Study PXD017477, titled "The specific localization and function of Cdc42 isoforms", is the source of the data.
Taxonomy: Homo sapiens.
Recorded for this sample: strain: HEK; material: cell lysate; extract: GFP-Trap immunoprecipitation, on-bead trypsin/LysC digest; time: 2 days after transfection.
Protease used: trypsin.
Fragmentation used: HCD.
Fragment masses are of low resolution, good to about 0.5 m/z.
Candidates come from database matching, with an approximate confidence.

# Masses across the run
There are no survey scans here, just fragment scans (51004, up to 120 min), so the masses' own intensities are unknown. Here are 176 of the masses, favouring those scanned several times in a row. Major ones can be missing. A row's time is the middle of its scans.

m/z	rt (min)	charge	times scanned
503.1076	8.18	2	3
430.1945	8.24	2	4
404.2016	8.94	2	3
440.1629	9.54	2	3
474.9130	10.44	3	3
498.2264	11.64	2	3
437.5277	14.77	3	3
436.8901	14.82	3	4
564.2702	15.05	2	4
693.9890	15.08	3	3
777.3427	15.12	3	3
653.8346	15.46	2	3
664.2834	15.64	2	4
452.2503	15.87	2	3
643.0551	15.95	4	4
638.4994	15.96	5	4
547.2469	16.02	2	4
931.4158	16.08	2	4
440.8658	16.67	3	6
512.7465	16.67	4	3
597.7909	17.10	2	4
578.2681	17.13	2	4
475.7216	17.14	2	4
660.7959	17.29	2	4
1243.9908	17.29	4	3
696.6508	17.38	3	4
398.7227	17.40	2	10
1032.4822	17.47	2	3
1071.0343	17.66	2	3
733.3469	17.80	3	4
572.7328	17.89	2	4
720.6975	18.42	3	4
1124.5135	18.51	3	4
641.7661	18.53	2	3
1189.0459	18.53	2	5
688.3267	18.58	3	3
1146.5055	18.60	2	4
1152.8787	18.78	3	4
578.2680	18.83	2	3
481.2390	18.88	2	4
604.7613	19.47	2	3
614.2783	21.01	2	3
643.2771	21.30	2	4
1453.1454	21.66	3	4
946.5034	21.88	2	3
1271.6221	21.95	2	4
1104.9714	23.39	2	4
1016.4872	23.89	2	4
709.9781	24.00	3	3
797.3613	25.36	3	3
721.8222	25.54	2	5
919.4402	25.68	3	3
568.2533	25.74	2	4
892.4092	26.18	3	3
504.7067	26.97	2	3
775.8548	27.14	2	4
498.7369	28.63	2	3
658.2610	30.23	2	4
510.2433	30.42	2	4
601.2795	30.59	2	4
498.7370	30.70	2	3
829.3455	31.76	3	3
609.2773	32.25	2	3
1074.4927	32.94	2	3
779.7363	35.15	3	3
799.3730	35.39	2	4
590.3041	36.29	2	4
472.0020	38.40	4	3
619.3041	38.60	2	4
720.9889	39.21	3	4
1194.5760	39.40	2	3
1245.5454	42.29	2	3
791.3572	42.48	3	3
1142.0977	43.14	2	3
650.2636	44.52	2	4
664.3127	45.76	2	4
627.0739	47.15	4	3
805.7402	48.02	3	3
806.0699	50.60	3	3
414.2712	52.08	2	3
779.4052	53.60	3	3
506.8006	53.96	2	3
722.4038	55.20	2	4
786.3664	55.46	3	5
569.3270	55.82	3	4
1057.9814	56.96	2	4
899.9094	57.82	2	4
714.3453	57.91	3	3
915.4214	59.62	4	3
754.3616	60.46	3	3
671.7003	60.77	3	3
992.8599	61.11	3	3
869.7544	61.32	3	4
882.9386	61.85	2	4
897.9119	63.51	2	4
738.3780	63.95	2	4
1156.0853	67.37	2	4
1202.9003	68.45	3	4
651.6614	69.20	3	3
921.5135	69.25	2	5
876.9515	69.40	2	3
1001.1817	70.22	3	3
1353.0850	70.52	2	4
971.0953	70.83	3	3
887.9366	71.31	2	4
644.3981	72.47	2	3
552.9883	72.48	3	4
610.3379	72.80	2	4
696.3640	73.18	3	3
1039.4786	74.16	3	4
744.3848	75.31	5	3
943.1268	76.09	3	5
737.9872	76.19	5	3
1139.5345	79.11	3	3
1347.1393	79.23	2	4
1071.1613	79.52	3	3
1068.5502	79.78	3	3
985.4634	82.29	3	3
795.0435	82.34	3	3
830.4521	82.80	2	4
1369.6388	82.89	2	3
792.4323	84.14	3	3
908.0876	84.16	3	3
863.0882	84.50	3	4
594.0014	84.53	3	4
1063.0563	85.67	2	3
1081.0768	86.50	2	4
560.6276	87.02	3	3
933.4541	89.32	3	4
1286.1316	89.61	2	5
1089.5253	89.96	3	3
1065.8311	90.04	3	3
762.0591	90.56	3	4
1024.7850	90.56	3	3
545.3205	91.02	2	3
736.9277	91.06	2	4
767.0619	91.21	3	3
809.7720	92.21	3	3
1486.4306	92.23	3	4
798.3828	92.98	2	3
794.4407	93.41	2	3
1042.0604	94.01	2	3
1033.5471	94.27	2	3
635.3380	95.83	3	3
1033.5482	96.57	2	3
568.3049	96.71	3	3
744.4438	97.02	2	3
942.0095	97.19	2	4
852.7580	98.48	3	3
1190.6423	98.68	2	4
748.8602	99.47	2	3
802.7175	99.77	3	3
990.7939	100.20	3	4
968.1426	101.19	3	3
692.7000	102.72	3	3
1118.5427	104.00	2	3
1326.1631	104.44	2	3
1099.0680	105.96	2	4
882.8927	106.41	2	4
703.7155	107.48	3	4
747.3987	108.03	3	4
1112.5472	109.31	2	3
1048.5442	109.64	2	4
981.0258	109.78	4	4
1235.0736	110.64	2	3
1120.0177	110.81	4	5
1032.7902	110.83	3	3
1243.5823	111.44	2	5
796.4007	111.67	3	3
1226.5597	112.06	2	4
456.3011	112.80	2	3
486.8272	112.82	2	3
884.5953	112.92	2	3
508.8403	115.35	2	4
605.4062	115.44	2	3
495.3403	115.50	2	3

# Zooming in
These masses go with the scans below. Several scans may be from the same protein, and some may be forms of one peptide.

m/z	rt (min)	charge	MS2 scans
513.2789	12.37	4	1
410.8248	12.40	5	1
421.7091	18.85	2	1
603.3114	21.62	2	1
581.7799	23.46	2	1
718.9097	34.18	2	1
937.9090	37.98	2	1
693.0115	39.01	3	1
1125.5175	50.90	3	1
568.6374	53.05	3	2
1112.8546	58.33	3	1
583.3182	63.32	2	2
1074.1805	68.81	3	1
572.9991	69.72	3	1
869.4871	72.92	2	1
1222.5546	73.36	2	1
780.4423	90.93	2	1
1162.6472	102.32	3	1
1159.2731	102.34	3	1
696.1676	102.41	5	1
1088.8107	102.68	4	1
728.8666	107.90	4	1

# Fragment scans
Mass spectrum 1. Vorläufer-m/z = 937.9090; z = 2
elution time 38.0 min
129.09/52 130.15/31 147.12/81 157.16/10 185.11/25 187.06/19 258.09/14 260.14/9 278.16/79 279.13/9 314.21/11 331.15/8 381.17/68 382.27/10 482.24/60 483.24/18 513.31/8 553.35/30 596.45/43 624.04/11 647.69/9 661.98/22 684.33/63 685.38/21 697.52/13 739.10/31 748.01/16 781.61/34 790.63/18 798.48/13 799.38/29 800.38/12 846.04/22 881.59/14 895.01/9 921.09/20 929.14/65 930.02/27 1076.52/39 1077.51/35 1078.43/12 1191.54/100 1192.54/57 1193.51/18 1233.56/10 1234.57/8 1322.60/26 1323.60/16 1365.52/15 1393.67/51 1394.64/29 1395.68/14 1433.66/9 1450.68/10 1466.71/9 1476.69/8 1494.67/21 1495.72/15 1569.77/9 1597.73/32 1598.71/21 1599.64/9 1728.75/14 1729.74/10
Assignment: LAEQAERYDDMATCMK, probable
From: 14-3-3 protein theta (YWHAQ, P27348)
Identified fragments: y1 (147.12); y2 (278.16); y3 (381.17); y4 (482.24); y5 (553.35); y6 (684.33); y7 (799.38); y10 (1233.56); y12 (1433.66); y13++ (781.61); y14++ (846.04); y15++ (881.59); b2 (185.11); b3 (314.21); b5 (513.31); b7 (798.48); b9 (1076.52); b10 (1191.54); b10++ (596.45); b11 (1322.60); b11++ (661.98); b12 (1393.67); b12++ (697.52); b13 (1494.67); b13++ (748.01); b14 (1597.73); b15 (1728.75); y1-H2O (129.09); y2-H2O (260.14); b13-H2O (1476.69); a2 (157.16); a13 (1466.71); precursor-H2O++ (929.14); y3 M+1 (382.27); y4 M+1 (483.24); y6 M+1 (685.38); y7 M+1 (800.38); b10 M+1 (1192.54); y10 M+1 (1234.57); b11 M+1 (1323.60); b12 M+1 (1394.64); b13 M+1 (1495.72); b14 M+1 (1598.71); b15 M+1 (1729.74)

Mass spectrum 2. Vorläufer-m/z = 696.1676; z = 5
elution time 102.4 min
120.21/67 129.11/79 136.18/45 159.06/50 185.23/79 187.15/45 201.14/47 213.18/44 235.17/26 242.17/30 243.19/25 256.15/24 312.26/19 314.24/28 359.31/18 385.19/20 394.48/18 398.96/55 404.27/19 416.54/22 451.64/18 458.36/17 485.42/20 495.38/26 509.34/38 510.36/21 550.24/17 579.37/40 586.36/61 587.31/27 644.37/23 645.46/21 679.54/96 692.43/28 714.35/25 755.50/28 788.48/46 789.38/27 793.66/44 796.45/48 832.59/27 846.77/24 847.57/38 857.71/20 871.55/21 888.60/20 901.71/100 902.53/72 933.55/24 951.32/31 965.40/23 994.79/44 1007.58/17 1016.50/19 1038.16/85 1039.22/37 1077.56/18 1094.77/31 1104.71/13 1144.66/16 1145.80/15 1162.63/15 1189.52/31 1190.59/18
Assignment: LVEGLDQFTGEVISSVSELQSLKVEPSAEKEK at M+1, confident
From: Midasin (MDN1, Q9NU22)
Identified fragments: y3 (404.27); y7 (788.48); y9 (1016.50); y10 (1144.66); y14++ (793.66); y16++ (901.71); y17++ (951.32); y18++ (994.79); y19++ (1038.16); y20++ (1094.77); b2 (213.18); b7 (755.50); b11 (1189.52); y1-H2O (129.11); a2 (185.23); a3 or b6++ (314.24); imm. F (120.21); y7 M+1 (789.38); b11 M+1 (1190.59)

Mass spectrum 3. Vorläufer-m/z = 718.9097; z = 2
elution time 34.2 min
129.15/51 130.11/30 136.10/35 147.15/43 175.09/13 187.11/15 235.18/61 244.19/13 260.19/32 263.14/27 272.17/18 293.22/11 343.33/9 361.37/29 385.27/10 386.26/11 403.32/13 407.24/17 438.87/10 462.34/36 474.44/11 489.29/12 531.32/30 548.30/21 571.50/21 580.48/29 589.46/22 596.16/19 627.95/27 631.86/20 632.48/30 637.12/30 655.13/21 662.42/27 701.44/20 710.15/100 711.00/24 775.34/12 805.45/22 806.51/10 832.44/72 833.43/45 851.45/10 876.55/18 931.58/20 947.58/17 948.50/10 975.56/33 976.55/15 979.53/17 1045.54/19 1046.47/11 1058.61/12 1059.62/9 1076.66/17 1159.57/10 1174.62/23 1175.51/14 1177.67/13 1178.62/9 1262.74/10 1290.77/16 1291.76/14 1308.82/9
Assignment: RDYLKEAVTTLK, confident
From: Leucine-rich PPR motif-containing protein, mitochondrial (LRPPRC, P42704)
Identified fragments: y1 (147.15); y2 (260.19); y3 (361.37); y4 (462.34); y6 (632.48); b2 (272.17); b4 (548.30); b6 (805.45); b7 (876.55); b7++ (438.87); b8 (975.56); b9 (1076.66); b10 (1177.67); b10++ (589.46); b11 (1290.77); b4-NH3 (531.32); b9-H2O (1058.61); b10-H2O (1159.57); a1 (129.15); a2 (244.19); a3 (407.24); a8 (947.58); y11-H2O or a11 (1262.74); precursor-H2O++ (710.15); imm. Y (136.10); b6 M+1 (806.51); b8 M+1 (976.55); b10 M+1 (1178.62); b11 M+1 (1291.76)

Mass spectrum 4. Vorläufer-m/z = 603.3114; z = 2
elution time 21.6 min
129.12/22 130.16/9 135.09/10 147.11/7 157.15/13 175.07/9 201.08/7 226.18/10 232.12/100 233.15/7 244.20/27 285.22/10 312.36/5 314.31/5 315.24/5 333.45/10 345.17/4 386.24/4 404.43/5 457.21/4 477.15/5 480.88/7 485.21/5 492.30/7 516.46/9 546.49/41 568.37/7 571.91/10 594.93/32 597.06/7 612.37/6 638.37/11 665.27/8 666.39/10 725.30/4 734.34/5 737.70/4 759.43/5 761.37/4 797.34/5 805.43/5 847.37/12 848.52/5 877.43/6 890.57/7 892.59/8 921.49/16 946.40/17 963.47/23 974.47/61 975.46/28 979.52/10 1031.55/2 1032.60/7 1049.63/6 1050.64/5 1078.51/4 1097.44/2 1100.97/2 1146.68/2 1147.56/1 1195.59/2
Assignment: RQPWPPPDGR, confident
From: Nucleolar protein 9 (NOP9, Q86U38)
Identified fragments: y1 (175.07); y2 (232.12); y6 (638.37); y8 (921.49); y9 (1049.63); b2 (285.22); b4 (568.37); b5 (665.27); b5++ (333.45); b8 (974.47); y1-H2O (157.15); y9-NH3 (1032.60); a1 (129.12); a6 (734.34); a8 (946.40); b9++ or y9-H2O++ (516.46); b8 M+1 (975.46)

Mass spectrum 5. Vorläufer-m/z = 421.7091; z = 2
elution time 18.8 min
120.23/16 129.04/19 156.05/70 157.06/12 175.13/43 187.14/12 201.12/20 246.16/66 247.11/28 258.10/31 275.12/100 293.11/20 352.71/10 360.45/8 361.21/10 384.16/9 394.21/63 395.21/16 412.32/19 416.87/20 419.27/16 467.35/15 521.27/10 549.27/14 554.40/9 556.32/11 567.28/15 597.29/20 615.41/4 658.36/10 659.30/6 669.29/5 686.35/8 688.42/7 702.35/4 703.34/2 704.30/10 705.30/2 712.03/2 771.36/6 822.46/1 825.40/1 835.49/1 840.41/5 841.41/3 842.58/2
Assignment: AEGPGGAGAR, possible
From: Protocadherin-16 (DCHS1, Q96JQ0), if the peptide is right
Identified fragments: y1 (175.13); y2 (246.16); y7++ (293.11); y9 (771.36); b2 (201.12); b3 (258.10); b5 (412.32); b8 (597.29); y7-H2O (567.28); b5-H2O (394.21); a5 (384.16); b5-H2O M+1 (395.21)

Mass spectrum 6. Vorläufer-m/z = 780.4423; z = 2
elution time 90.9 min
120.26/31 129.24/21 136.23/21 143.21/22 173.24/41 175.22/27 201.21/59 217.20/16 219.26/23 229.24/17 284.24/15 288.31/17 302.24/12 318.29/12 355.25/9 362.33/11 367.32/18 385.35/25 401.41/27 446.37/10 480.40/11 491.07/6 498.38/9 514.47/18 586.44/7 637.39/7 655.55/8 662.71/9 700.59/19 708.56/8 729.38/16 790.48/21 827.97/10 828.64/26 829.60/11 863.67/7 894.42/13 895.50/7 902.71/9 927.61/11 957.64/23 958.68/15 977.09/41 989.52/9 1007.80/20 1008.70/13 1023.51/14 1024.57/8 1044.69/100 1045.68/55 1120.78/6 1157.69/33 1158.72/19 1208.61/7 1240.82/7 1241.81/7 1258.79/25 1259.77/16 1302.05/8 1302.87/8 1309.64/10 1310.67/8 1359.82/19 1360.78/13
Assignment: SLTTLSEQWIILR, confident
From: Midasin (MDN1, Q9NU22)
Identified fragments: y1 (175.22); y2 (288.31); y3 (401.41); y4 (514.47); y5 (700.59); y6 (828.64); y7 (957.64); y8 (1044.69); y9 (1157.69); y10 (1258.79); y11 (1359.82); b2 (201.21); b3 (302.24); y10-H2O (1240.82); y10-NH3 (1241.81); b3-H2O (284.24); b4-H2O (385.35); b5-H2O (498.38); b6-NH3 (586.44); a2 (173.24); y6 M+1 (829.60); y7 M+1 (958.68); y8 M+1 (1045.68); y9 M+1 (1158.72); y10 M+1 (1259.77); y11 M+1 (1360.78)

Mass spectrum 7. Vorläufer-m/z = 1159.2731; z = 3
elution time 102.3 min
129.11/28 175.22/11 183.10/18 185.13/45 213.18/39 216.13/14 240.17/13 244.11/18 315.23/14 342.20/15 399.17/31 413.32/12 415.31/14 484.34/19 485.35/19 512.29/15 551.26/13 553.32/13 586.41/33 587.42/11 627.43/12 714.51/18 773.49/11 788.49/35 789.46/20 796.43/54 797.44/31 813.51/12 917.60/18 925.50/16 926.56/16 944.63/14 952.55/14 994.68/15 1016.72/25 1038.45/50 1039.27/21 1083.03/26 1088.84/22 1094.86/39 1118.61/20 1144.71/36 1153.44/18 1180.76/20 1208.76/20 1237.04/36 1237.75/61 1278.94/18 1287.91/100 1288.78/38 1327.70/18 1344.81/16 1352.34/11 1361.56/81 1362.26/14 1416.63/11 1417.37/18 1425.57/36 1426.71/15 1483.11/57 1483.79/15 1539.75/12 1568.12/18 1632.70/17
Assignment: LVEGLDQFTGEVISSVSELQSLKVEPSAEKEK, confident
From: Midasin (MDN1, Q9NU22)
Identified fragments: y7 (788.49); y8 (917.60); y9 (1016.72); y10 (1144.71); y18++ (994.68); y19++ (1038.45); y20++ (1094.86); y22++ (1208.76); y23++ (1237.04); y24++ (1287.91); y25++ (1361.56); y26++ (1425.57); y27++ (1483.11); y28++ (1539.75); y29++ (1568.12); y30++ (1632.70); y30+++ (1088.84); b2 (213.18); b3 (342.20); b4 (399.17); b5 (512.29); b6 (627.43); y1-H2O (129.11); y12-NH3 (1327.70); y24-H2O++ (1278.94); y25-H2O++ (1352.34); a2 (185.13); a5 (484.34); y12 or b25++ (1344.81); precursor-H2O+++ (1153.44); y7 M+1 (789.46)

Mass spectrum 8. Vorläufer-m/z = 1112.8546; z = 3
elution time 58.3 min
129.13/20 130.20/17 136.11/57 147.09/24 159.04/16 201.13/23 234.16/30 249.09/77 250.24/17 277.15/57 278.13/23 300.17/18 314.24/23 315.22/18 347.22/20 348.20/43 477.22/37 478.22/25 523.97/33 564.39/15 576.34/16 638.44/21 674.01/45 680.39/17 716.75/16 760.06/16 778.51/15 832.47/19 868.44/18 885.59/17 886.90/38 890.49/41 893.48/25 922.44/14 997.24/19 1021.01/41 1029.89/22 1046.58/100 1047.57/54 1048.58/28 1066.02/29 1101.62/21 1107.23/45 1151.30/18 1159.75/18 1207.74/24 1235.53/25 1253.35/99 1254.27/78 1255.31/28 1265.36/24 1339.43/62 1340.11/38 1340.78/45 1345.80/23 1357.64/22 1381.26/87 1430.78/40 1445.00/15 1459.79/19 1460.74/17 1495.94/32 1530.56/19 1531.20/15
Assignment: YLAEVACGDDRKQTIDNSQGAYQ[+0.9840]EAFDISK, possible; YLAEVACGDDRKQ[+0.9840]TIDNSQGAYQEAFDISK, unlikely; YLAEVACGDDRKQTIDNSQ[+0.9840]GAYQEAFDISK, unlikely; YLAEVACGDDRKQTIDNSQGAYQEAFDISK at M+1, unlikely
From: 14-3-3 protein theta (YWHAQ, P27348), if the peptide is right
Identified fragments under the best match: y1 (147.09); y2 (234.16); y3 (347.22); y6 (680.39); y9 (1101.62); y12 (1357.64); y24++ (1345.80); y25++ (1381.26); y26++ (1430.78); y27+++ (997.24); y28++ (1530.56); y28+++ (1021.01); b2 (277.15); b3 (348.20); b4 (477.22); b5 (576.34); b9 (922.44); b15++ (832.47); b27++ (1495.94); y1-H2O (129.13); a2 (249.09); precursor-H2O+++ (1107.23); imm. Y (136.11)

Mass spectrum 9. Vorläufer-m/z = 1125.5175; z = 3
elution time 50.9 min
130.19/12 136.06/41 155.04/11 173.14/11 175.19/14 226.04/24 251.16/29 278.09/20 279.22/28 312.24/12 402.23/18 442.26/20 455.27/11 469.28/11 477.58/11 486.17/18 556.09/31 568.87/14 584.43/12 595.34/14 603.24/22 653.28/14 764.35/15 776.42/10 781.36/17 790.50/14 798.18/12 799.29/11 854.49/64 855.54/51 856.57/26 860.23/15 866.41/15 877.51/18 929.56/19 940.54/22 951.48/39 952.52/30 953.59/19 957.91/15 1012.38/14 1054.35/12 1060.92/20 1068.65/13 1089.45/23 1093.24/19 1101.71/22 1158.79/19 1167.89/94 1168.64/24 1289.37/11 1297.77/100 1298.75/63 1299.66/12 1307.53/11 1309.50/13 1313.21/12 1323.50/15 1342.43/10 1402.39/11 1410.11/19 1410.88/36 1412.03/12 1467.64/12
Assignment: DYYNPQPYPSYEGGAGTPSGTAAAVAADKYHR, probable
From: Retinoic acid-induced protein 1 (RAI1, Q7Z5J4)
Identified fragments: y1 (175.19); y2 (312.24); y10 (1101.71); y20++ (929.56); y24++ (1167.89); y26++ (1297.77); y28++ (1410.11); y28+++ (940.54); y29++ (1467.64); b2 (279.22); b3 (442.26); b5 (653.28); b6 (781.36); y24-H2O++ (1158.79); b6-NH3 (764.35); b21-H2O++ (1093.24); a2 (251.16); imm. Y (136.06)

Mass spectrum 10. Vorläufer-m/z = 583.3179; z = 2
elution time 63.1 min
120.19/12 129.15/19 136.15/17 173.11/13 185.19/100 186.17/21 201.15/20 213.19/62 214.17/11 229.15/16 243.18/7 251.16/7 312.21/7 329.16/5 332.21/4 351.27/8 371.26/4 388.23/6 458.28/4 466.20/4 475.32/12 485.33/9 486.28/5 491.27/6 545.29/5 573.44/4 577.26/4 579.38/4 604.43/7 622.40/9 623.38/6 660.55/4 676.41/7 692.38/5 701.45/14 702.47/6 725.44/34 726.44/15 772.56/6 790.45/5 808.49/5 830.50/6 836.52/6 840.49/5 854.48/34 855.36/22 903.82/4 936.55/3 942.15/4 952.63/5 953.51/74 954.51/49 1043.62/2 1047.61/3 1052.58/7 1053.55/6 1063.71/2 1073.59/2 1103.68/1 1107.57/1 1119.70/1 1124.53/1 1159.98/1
Assignment: LVVECFSQLK, probable
From: Midasin (MDN1, Q9NU22)
Identified fragments: y3 (388.23); y4 (475.32); y5 (622.40); y6 (725.44); y7 (854.48); y8 (953.51); y9 (1052.58); b2 (213.19); b3 (312.21); y1-H2O (129.15); y2-NH3 (243.18); y3-NH3 (371.26); y4-NH3 (458.28); y5-H2O (604.43); y7-H2O (836.52); y8-NH3 (936.55); a2 (185.19); imm. F (120.19); y6 M+1 (726.44); y7 M+1 (855.36); y8 M+1 (954.51); y9 M+1 (1053.55)

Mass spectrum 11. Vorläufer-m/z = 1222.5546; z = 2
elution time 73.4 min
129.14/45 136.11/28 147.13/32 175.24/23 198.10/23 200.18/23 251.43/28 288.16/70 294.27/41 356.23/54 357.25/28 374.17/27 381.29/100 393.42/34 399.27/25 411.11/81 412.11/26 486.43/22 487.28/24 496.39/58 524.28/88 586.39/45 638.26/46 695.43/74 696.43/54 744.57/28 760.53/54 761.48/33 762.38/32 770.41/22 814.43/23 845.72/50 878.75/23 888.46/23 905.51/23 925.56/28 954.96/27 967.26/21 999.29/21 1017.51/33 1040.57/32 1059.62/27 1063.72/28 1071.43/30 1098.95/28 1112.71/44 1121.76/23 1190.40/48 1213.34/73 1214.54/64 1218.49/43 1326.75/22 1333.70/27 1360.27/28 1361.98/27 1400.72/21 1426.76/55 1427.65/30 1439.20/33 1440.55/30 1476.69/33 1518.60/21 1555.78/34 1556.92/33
Assignment: GSEHLNSYEAEWDMVNTVSFK at M+1, confident
From: TBC1 domain family member 15 (TBC1D15, Q8TC07)
Identified fragments: y1 (147.13); y2 (294.27); y3 (381.29); y6 (695.43); y8 (925.56); y9 (1040.57); y12 (1426.76); y13 (1555.78); b4 (411.11); b5 (524.28); b6 (638.26); b8 (888.46); b9 (1017.51); b13 (1518.60); y1-H2O (129.14); b10-NH3 (1071.43); precursor-H2O++ (1213.34); imm. Y (136.11); b4 M+1 (412.11); y12 M+1 (1427.65); y13 M+1 (1556.92)

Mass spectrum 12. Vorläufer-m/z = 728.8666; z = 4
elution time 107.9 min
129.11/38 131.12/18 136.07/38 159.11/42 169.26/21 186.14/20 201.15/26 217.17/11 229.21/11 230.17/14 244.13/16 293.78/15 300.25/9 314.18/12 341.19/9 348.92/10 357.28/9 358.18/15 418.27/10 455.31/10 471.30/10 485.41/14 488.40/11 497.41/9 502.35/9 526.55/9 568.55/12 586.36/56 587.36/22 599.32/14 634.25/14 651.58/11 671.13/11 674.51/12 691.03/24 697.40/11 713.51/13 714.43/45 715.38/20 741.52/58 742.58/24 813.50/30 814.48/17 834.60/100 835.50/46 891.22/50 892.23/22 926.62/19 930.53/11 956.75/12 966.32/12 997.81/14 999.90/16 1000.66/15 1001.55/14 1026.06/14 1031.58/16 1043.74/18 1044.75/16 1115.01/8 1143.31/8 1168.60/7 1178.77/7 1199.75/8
Assignment: TQQLQDISSMLWTNMAISSVAEFRR, confident
From: Midasin (MDN1, Q9NU22)
Identified fragments: y10++ (568.55); y12++ (691.03); y13++ (741.52); y14++ (834.60); y15++ (891.22); y16++ (956.75); y17++ (999.90); y18++ (1043.74); b2 (230.17); b3 (358.18); b4 (471.30); b5 (599.32); b6 (714.43); y2-NH3 (314.18); b3-NH3 (341.19); b6-NH3 (697.40); imm. W (159.11); b6 M+1 (715.38)

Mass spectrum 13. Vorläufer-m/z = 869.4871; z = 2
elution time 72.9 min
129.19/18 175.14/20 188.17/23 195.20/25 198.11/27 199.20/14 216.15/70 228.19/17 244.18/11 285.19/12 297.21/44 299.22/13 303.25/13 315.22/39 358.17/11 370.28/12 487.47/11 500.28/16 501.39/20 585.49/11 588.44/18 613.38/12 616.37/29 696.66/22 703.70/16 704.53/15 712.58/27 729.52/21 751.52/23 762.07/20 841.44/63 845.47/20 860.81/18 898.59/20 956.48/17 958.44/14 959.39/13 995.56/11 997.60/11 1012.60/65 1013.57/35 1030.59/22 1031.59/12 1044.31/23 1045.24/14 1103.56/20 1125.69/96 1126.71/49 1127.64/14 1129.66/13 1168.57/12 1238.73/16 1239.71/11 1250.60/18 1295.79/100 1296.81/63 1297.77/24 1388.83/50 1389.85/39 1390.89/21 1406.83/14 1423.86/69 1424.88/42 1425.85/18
Assignment: NTVQGIINFYTALRK, confident
From: Midasin (MDN1, Q9NU22)
Identified fragments: y2 (303.25); y4 (487.47); y5 (588.44); y6 (751.52); y7 (898.59); y8 (1012.60); y9 (1125.69); y10 (1238.73); y11 (1295.79); y12 (1423.86); y12++ (712.58); y13++ (762.07); b2 (216.15); b3 (315.22); b5 (500.28); b6 (613.38); y1-H2O (129.19); y2-H2O (285.19); y8-NH3 (995.56); y12-NH3 (1406.83); b2-H2O (198.11); b3-H2O (297.21); a2 (188.17); precursor-H2O++ (860.81); y8 M+1 (1013.57); y9 M+1 (1126.71); y10 M+1 (1239.71); y11 M+1 (1296.81); y12 M+1 (1424.88)

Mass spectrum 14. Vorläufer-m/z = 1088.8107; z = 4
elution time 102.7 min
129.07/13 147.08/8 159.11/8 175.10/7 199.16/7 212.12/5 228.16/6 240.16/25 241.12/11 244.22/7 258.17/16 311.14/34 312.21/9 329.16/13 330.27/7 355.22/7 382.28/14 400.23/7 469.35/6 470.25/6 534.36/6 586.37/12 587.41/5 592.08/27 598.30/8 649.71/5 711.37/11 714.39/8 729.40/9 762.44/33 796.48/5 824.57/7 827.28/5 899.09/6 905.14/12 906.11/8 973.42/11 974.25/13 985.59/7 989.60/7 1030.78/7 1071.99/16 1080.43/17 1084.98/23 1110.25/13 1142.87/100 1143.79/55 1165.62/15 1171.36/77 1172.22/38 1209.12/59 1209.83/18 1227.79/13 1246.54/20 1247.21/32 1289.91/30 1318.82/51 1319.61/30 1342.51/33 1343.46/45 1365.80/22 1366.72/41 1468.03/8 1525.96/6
Assignment: EQAASELIGQLYDHITEAVPQLHGEVLLDDRTHLTIGNR, confident
From: Probable proline--tRNA ligase, mitochondrial (PARS2, Q7L3T8)
Identified fragments: y1 (175.10); y9++ (534.36); y10++ (592.08); y20++ (1142.87); y22++ (1227.79); y26++ (1468.03); y28+++ (1071.99); y31+++ (1171.36); y32+++ (1209.12); y33+++ (1246.54); y35+++ (1318.82); b2 (258.17); b3 (329.16); b4 (400.23); b5++ (244.22); b7 (729.40); b18++ (985.59); y10-NH3 (1165.62); b2-H2O (240.16); b3-H2O (311.14); b4-H2O (382.28); b5-H2O (469.35); b6-H2O (598.30); b7-H2O (711.37); b8-H2O (824.57); y20+++ or y13++ (762.44); y17++ or y26-NH3+++ (973.42); y24++ or y36+++ (1342.51); b25++ or y37+++ (1365.80)

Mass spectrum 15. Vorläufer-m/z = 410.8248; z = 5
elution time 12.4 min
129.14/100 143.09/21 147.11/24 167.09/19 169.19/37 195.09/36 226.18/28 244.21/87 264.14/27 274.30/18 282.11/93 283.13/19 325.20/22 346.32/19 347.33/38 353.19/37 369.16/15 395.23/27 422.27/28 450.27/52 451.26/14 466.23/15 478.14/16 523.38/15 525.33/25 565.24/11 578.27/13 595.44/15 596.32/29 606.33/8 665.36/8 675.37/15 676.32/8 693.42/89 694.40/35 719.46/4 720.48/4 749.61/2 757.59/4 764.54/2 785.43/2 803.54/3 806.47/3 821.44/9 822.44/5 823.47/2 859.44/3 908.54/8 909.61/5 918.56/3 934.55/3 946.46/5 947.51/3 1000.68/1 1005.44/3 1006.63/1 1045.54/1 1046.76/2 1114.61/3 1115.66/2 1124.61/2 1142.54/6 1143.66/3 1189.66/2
Assignment: AASGHLKPVSGHSKPASGHPK, confident
From: Melatonin-related receptor (GPR50, Q13585)
Identified fragments: y1 (147.11); y2 (244.21); y5 (525.33); y6 (596.32); y7 (693.42); y7++ (347.33); y8 (821.44); y9 (908.54); y10 (1045.54); y10++ (523.38); y12 (1189.66); y12++ (595.44); y15++ (757.59); b2 (143.09); b7 (665.36); b11 (1005.44); b12 (1142.54); y1-H2O (129.14); y2-H2O (226.18); y6-H2O (578.27); y7-H2O (675.37); y8-H2O (803.54); b13-H2O++ (606.33); b10-NH3++ or b10-H2O++ (466.23); y7 M+1 (694.40); y8 M+1 (822.44); y9 M+1 (909.61); b11 M+1 (1006.63); b12 M+1 (1143.66)

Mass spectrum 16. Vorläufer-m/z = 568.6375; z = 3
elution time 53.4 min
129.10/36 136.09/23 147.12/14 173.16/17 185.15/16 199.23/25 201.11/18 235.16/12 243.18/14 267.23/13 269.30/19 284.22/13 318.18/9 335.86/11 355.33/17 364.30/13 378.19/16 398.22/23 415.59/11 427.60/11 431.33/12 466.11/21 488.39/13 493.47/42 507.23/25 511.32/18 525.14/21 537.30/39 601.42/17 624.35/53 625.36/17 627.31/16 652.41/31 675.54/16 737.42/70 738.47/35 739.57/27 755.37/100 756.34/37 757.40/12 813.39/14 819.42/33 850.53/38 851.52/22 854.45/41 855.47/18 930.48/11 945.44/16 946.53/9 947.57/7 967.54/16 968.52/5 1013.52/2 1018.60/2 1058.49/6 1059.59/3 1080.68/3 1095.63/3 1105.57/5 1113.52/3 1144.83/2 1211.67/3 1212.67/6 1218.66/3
Assignment: LLHEMILVCDAYRK, probable
From: Coatomer subunit beta (COPB1, P53618)
Identified fragments: y1 (147.12); y4 (537.30); y4++ (269.30); y5 (652.41); y6 (755.37); y6++ (378.19); y7 (854.45); y7++ (427.60); y8 (967.54); y9 (1080.68); y10 (1211.67); b3 (364.30); b5 (624.35); b6 (737.42); b7 (850.53); y1-H2O (129.10); a2 (199.23); y12+++ or b4 (493.47); imm. Y (136.09); b5 M+1 (625.36); b6 M+1 (738.47); y6 M+1 (756.34); b7 M+1 (851.52); y7 M+1 (855.47); y8 M+1 (968.52)

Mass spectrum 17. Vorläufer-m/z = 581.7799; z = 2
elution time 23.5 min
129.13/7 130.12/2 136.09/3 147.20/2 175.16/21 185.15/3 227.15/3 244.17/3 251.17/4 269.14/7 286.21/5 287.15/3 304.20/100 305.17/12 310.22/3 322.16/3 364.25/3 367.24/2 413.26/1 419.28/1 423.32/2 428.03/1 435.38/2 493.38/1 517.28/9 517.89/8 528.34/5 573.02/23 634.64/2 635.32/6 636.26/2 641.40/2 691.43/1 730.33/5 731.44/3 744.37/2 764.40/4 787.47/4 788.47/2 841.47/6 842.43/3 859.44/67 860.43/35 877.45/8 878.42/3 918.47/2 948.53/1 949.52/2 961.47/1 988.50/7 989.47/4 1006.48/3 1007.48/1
Assignment: ERLELCDER, probable
From: Cytochrome b-c1 complex subunit 6, mitochondrial (UQCRH, P07919)
Identified fragments: y1 (175.16); y2 (304.20); y3 (419.28); y5 (635.32); y6 (764.40); y7 (877.45); y8++ (517.28); b4 (528.34); b5 (641.40); b6 (744.37); b7 (859.44); b8 (988.50); b2-NH3 (269.14); b7-H2O (841.47); precursor-H2O++ (573.02); y5 M+1 (636.26); b7 M+1 (860.43); y7 M+1 (878.42); b8 M+1 (989.47)

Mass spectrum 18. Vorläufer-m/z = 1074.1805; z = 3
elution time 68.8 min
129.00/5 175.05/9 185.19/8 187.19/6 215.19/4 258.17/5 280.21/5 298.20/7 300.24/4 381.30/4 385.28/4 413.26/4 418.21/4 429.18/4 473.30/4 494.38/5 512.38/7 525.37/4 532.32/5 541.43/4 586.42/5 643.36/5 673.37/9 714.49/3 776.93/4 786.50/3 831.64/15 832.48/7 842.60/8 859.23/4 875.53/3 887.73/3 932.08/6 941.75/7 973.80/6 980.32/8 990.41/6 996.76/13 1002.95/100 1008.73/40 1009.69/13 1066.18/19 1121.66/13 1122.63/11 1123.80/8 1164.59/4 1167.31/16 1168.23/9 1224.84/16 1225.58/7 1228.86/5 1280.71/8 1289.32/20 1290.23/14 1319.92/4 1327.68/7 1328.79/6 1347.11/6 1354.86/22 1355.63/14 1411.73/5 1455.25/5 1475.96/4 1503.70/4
Assignment: VDPSLMEDSDDGPSLPTKQNEEFRPFIR at M+1, possible; VDPSLMEDSDDGPSLPTKQN(+0.98)EEFRPFIR, unlikely; VDPSLMEDSDDGPSLPTKQ(+0.98)NEEFRPFIR, unlikely
A deamidated peptide is hard to tell from a heavier isotope of the unmodified one.
From: Protein RER1 (RER1, O15258)
Identified fragments under the best match: y1 (175.05); y4 (532.32); y13++ (831.64); y16++ (980.32); y17++ (1008.73); y18++ (1066.18); y20++ (1167.31); y21++ (1224.84); y22++ (1289.32); y23++ (1354.86); y26+++ (1002.95); b2 (215.19); b5 (512.38); b6 (643.36); b4-H2O (381.30); b5-H2O (494.38); a2 (187.19)

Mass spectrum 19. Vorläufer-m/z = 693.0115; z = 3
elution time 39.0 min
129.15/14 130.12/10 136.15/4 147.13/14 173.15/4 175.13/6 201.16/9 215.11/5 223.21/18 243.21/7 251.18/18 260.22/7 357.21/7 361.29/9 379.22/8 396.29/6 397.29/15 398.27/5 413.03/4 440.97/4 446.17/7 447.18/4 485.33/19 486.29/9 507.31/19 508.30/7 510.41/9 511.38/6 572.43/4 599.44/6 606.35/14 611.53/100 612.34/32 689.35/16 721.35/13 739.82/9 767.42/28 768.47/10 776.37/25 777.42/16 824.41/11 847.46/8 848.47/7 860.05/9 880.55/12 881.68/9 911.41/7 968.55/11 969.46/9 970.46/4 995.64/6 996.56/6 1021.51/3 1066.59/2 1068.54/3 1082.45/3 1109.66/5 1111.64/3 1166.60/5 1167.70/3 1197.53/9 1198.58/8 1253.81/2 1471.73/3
Assignment: HIQQVDCSGNDLEQLHIK, probable
From: Nuclear pore complex protein Nup98-Nup96 (NUP98, P52948)
Identified fragments: y1 (147.13); y2 (260.22); y3 (397.29); y4 (510.41); y6 (767.42); y7 (880.55); y7++ (440.97); y8 (995.64); y9 (1109.66); y10 (1166.60); y11 (1253.81); y13 (1471.73); b2 (251.18); b3 (379.22); b4 (507.31); b5 (606.35); b6 (721.35); b7 (824.41); b8 (911.41); b9 (968.55); b10 (1082.45); b11 (1197.53); b11++ (599.44); y1-H2O (129.15); y2-NH3 (243.21); a2 (223.21); b6++ or b3-H2O (361.29); y3 M+1 (398.27); b4 M+1 (508.30); y6 M+1 (768.47); y7 M+1 (881.68); b9 M+1 (969.46); y10 M+1 (1167.70); b11 M+1 (1198.58)

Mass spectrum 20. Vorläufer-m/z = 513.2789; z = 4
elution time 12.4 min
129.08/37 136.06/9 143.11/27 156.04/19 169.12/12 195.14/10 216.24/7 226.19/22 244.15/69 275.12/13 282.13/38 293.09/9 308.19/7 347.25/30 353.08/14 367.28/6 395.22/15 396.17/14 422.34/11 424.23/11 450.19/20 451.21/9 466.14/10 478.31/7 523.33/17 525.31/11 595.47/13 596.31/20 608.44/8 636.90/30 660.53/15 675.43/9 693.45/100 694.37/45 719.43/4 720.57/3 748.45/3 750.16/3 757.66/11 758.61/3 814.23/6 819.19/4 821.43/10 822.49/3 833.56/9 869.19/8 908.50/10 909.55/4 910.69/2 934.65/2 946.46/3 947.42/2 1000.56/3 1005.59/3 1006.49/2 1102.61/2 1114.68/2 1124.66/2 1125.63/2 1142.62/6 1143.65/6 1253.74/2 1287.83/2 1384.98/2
The same neutral mass as scan 15, in a different charge state and at about the same time. The peaks in common include that scan's y5, y6, y7++, y8, y9, y10++, y12++ and y15++.
Assignment: AASGHLKPVSGHSKPASGHPK, confident
From: Melatonin-related receptor (GPR50, Q13585)
Identified fragments: y2 (244.15); y5 (525.31); y6 (596.31); y7++ (347.25); y8 (821.43); y9 (908.50); y10++ (523.33); y11 (1102.61); y12++ (595.47); y15++ (757.66); y16++ (814.23); y20+++ (660.53); b2 (143.11); b5 (424.23); b11 (1005.59); b12 (1142.62); y1-H2O (129.08); y2-H2O (226.19); y7-H2O (675.43); y15-H2O++ (748.45); b12-H2O (1124.66); a9 (833.56); y7 or y14++ (693.45); y8 M+1 (822.49); y9 M+1 (909.55); b11 M+1 (1006.49)

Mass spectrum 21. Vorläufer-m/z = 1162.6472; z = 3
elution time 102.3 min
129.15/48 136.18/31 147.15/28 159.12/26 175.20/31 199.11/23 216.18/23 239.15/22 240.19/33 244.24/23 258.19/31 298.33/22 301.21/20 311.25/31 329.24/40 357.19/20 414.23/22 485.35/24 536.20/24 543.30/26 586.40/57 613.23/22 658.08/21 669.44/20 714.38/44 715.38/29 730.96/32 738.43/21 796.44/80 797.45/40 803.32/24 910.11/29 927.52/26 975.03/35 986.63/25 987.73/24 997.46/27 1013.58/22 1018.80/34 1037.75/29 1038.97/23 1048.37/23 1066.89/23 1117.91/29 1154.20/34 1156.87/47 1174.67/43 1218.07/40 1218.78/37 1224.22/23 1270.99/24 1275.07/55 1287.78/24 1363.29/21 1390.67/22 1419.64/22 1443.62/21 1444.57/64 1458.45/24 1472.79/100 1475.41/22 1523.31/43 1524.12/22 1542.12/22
Assignment: SLGALTGPQLLSLAQSPAGSHVLDAILTSPSVTRK, probable
From: Nucleolar protein 9 (NOP9, Q86U38)
Identified fragments: y1 (147.15); y12 (1287.78); y19++ (975.03); y20++ (1018.80); y22++ (1117.91); y23++ (1174.67); y24++ (1218.07); y25++ (1275.07); y28++ (1443.62); y29++ (1472.79); y30++ (1523.31); b3 (258.19); b4 (329.24); b6 (543.30); b32++ (1542.12); y1-H2O (129.15); y4-H2O (485.35); b3-H2O (240.19); b4-H2O (311.25); a5 (414.23); y6-H2O or a8 (669.44); precursor-H2O+++ (1156.87)

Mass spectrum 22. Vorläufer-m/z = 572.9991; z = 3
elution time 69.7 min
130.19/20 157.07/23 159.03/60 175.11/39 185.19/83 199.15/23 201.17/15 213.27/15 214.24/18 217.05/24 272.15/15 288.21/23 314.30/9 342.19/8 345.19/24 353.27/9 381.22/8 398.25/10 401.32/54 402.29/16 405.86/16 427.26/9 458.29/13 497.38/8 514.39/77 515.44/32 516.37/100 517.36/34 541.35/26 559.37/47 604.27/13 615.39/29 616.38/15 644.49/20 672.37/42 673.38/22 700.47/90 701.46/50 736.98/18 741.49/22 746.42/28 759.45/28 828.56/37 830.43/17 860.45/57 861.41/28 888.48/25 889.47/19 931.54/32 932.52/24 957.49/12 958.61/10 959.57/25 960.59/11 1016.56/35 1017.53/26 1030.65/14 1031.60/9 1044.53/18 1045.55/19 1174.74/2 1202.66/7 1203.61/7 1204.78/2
Assignment: RSLTTLSEQWIILR at M+1, confident
From: Midasin (MDN1, Q9NU22)
Identified fragments: y1 (175.11); y2 (288.21); y3 (401.32); y3++ (201.17); y4 (514.39); y5 (700.47); y6 (828.56); y7 (957.49); y8 (1044.53); y12++ (736.98); b4 (458.29); b5 (559.37); b6 (672.37); b7 (759.45); b8 (888.48); b9 (1016.56); b10 (1202.66); y1-H2O (157.07); y4-NH3 (497.38); b5-H2O (541.35); b7-H2O (741.49); imm. W (159.03); y3 M+1 (402.29); y4 M+1 (515.44); b6 M+1 (673.38); y5 M+1 (701.46); b9 M+1 (1017.53)

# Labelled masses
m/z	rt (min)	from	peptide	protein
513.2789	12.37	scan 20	AASGHLKPVSGHSKPASGHPK	GPR50
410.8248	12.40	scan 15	AASGHLKPVSGHSKPASGHPK	GPR50
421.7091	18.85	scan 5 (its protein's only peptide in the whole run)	AEGPGGAGAR (only a guess)	DCHS1, if the peptide is right (rests on one peptide)
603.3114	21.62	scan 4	RQPWPPPDGR	NOP9
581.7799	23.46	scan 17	ERLELCDER	UQCRH
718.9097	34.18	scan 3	RDYLKEAVTTLK	LRPPRC
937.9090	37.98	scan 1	LAEQAERYDDMATCMK	YWHAQ
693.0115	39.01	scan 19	HIQQVDCSGNDLEQLHIK	NUP98
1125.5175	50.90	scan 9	DYYNPQPYPSYEGGAGTPSGTAAAVAADKYHR	RAI1
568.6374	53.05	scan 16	LLHEMILVCDAYRK	COPB1
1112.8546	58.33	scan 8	YLAEVACGDDRKQTIDNSQGAYQ[+0.9840]EAFDISK (uncertain)	YWHAQ, if the peptide is right
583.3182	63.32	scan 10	LVVECFSQLK	MDN1
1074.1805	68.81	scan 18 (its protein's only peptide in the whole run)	VDPSLMEDSDDGPSLPTKQNEEFRPFIR at M+1 (uncertain)	RER1 (rests on one peptide)
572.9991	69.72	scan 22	RSLTTLSEQWIILR at M+1	MDN1
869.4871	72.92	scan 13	NTVQGIINFYTALRK	MDN1
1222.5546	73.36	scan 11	GSEHLNSYEAEWDMVNTVSFK at M+1	TBC1D15
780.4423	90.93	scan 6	SLTTLSEQWIILR	MDN1
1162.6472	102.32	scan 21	SLGALTGPQLLSLAQSPAGSHVLDAILTSPSVTRK	NOP9
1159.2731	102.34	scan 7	LVEGLDQFTGEVISSVSELQSLKVEPSAEKEK	MDN1
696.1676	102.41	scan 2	LVEGLDQFTGEVISSVSELQSLKVEPSAEKEK at M+1	MDN1
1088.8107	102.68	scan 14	EQAASELIGQLYDHITEAVPQLHGEVLLDDRTHLTIGNR	PARS2
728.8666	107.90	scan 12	TQQLQDISSMLWTNMAISSVAEFRR	MDN1

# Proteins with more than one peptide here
- Scans 2, 6, 7, 10, 12, 13 and 22: 6 peptides of Midasin (MDN1, Q9NU22). These scans cover residues 932-946, 2812-2821, 3105-3129, 4080-4111 and 4241-4254 of its 5596 residues.
- Scans 4 and 21: 2 peptides of Nucleolar protein 9 (NOP9, Q86U38). These scans cover residues 37-46 and 505-539 of its 636 residues.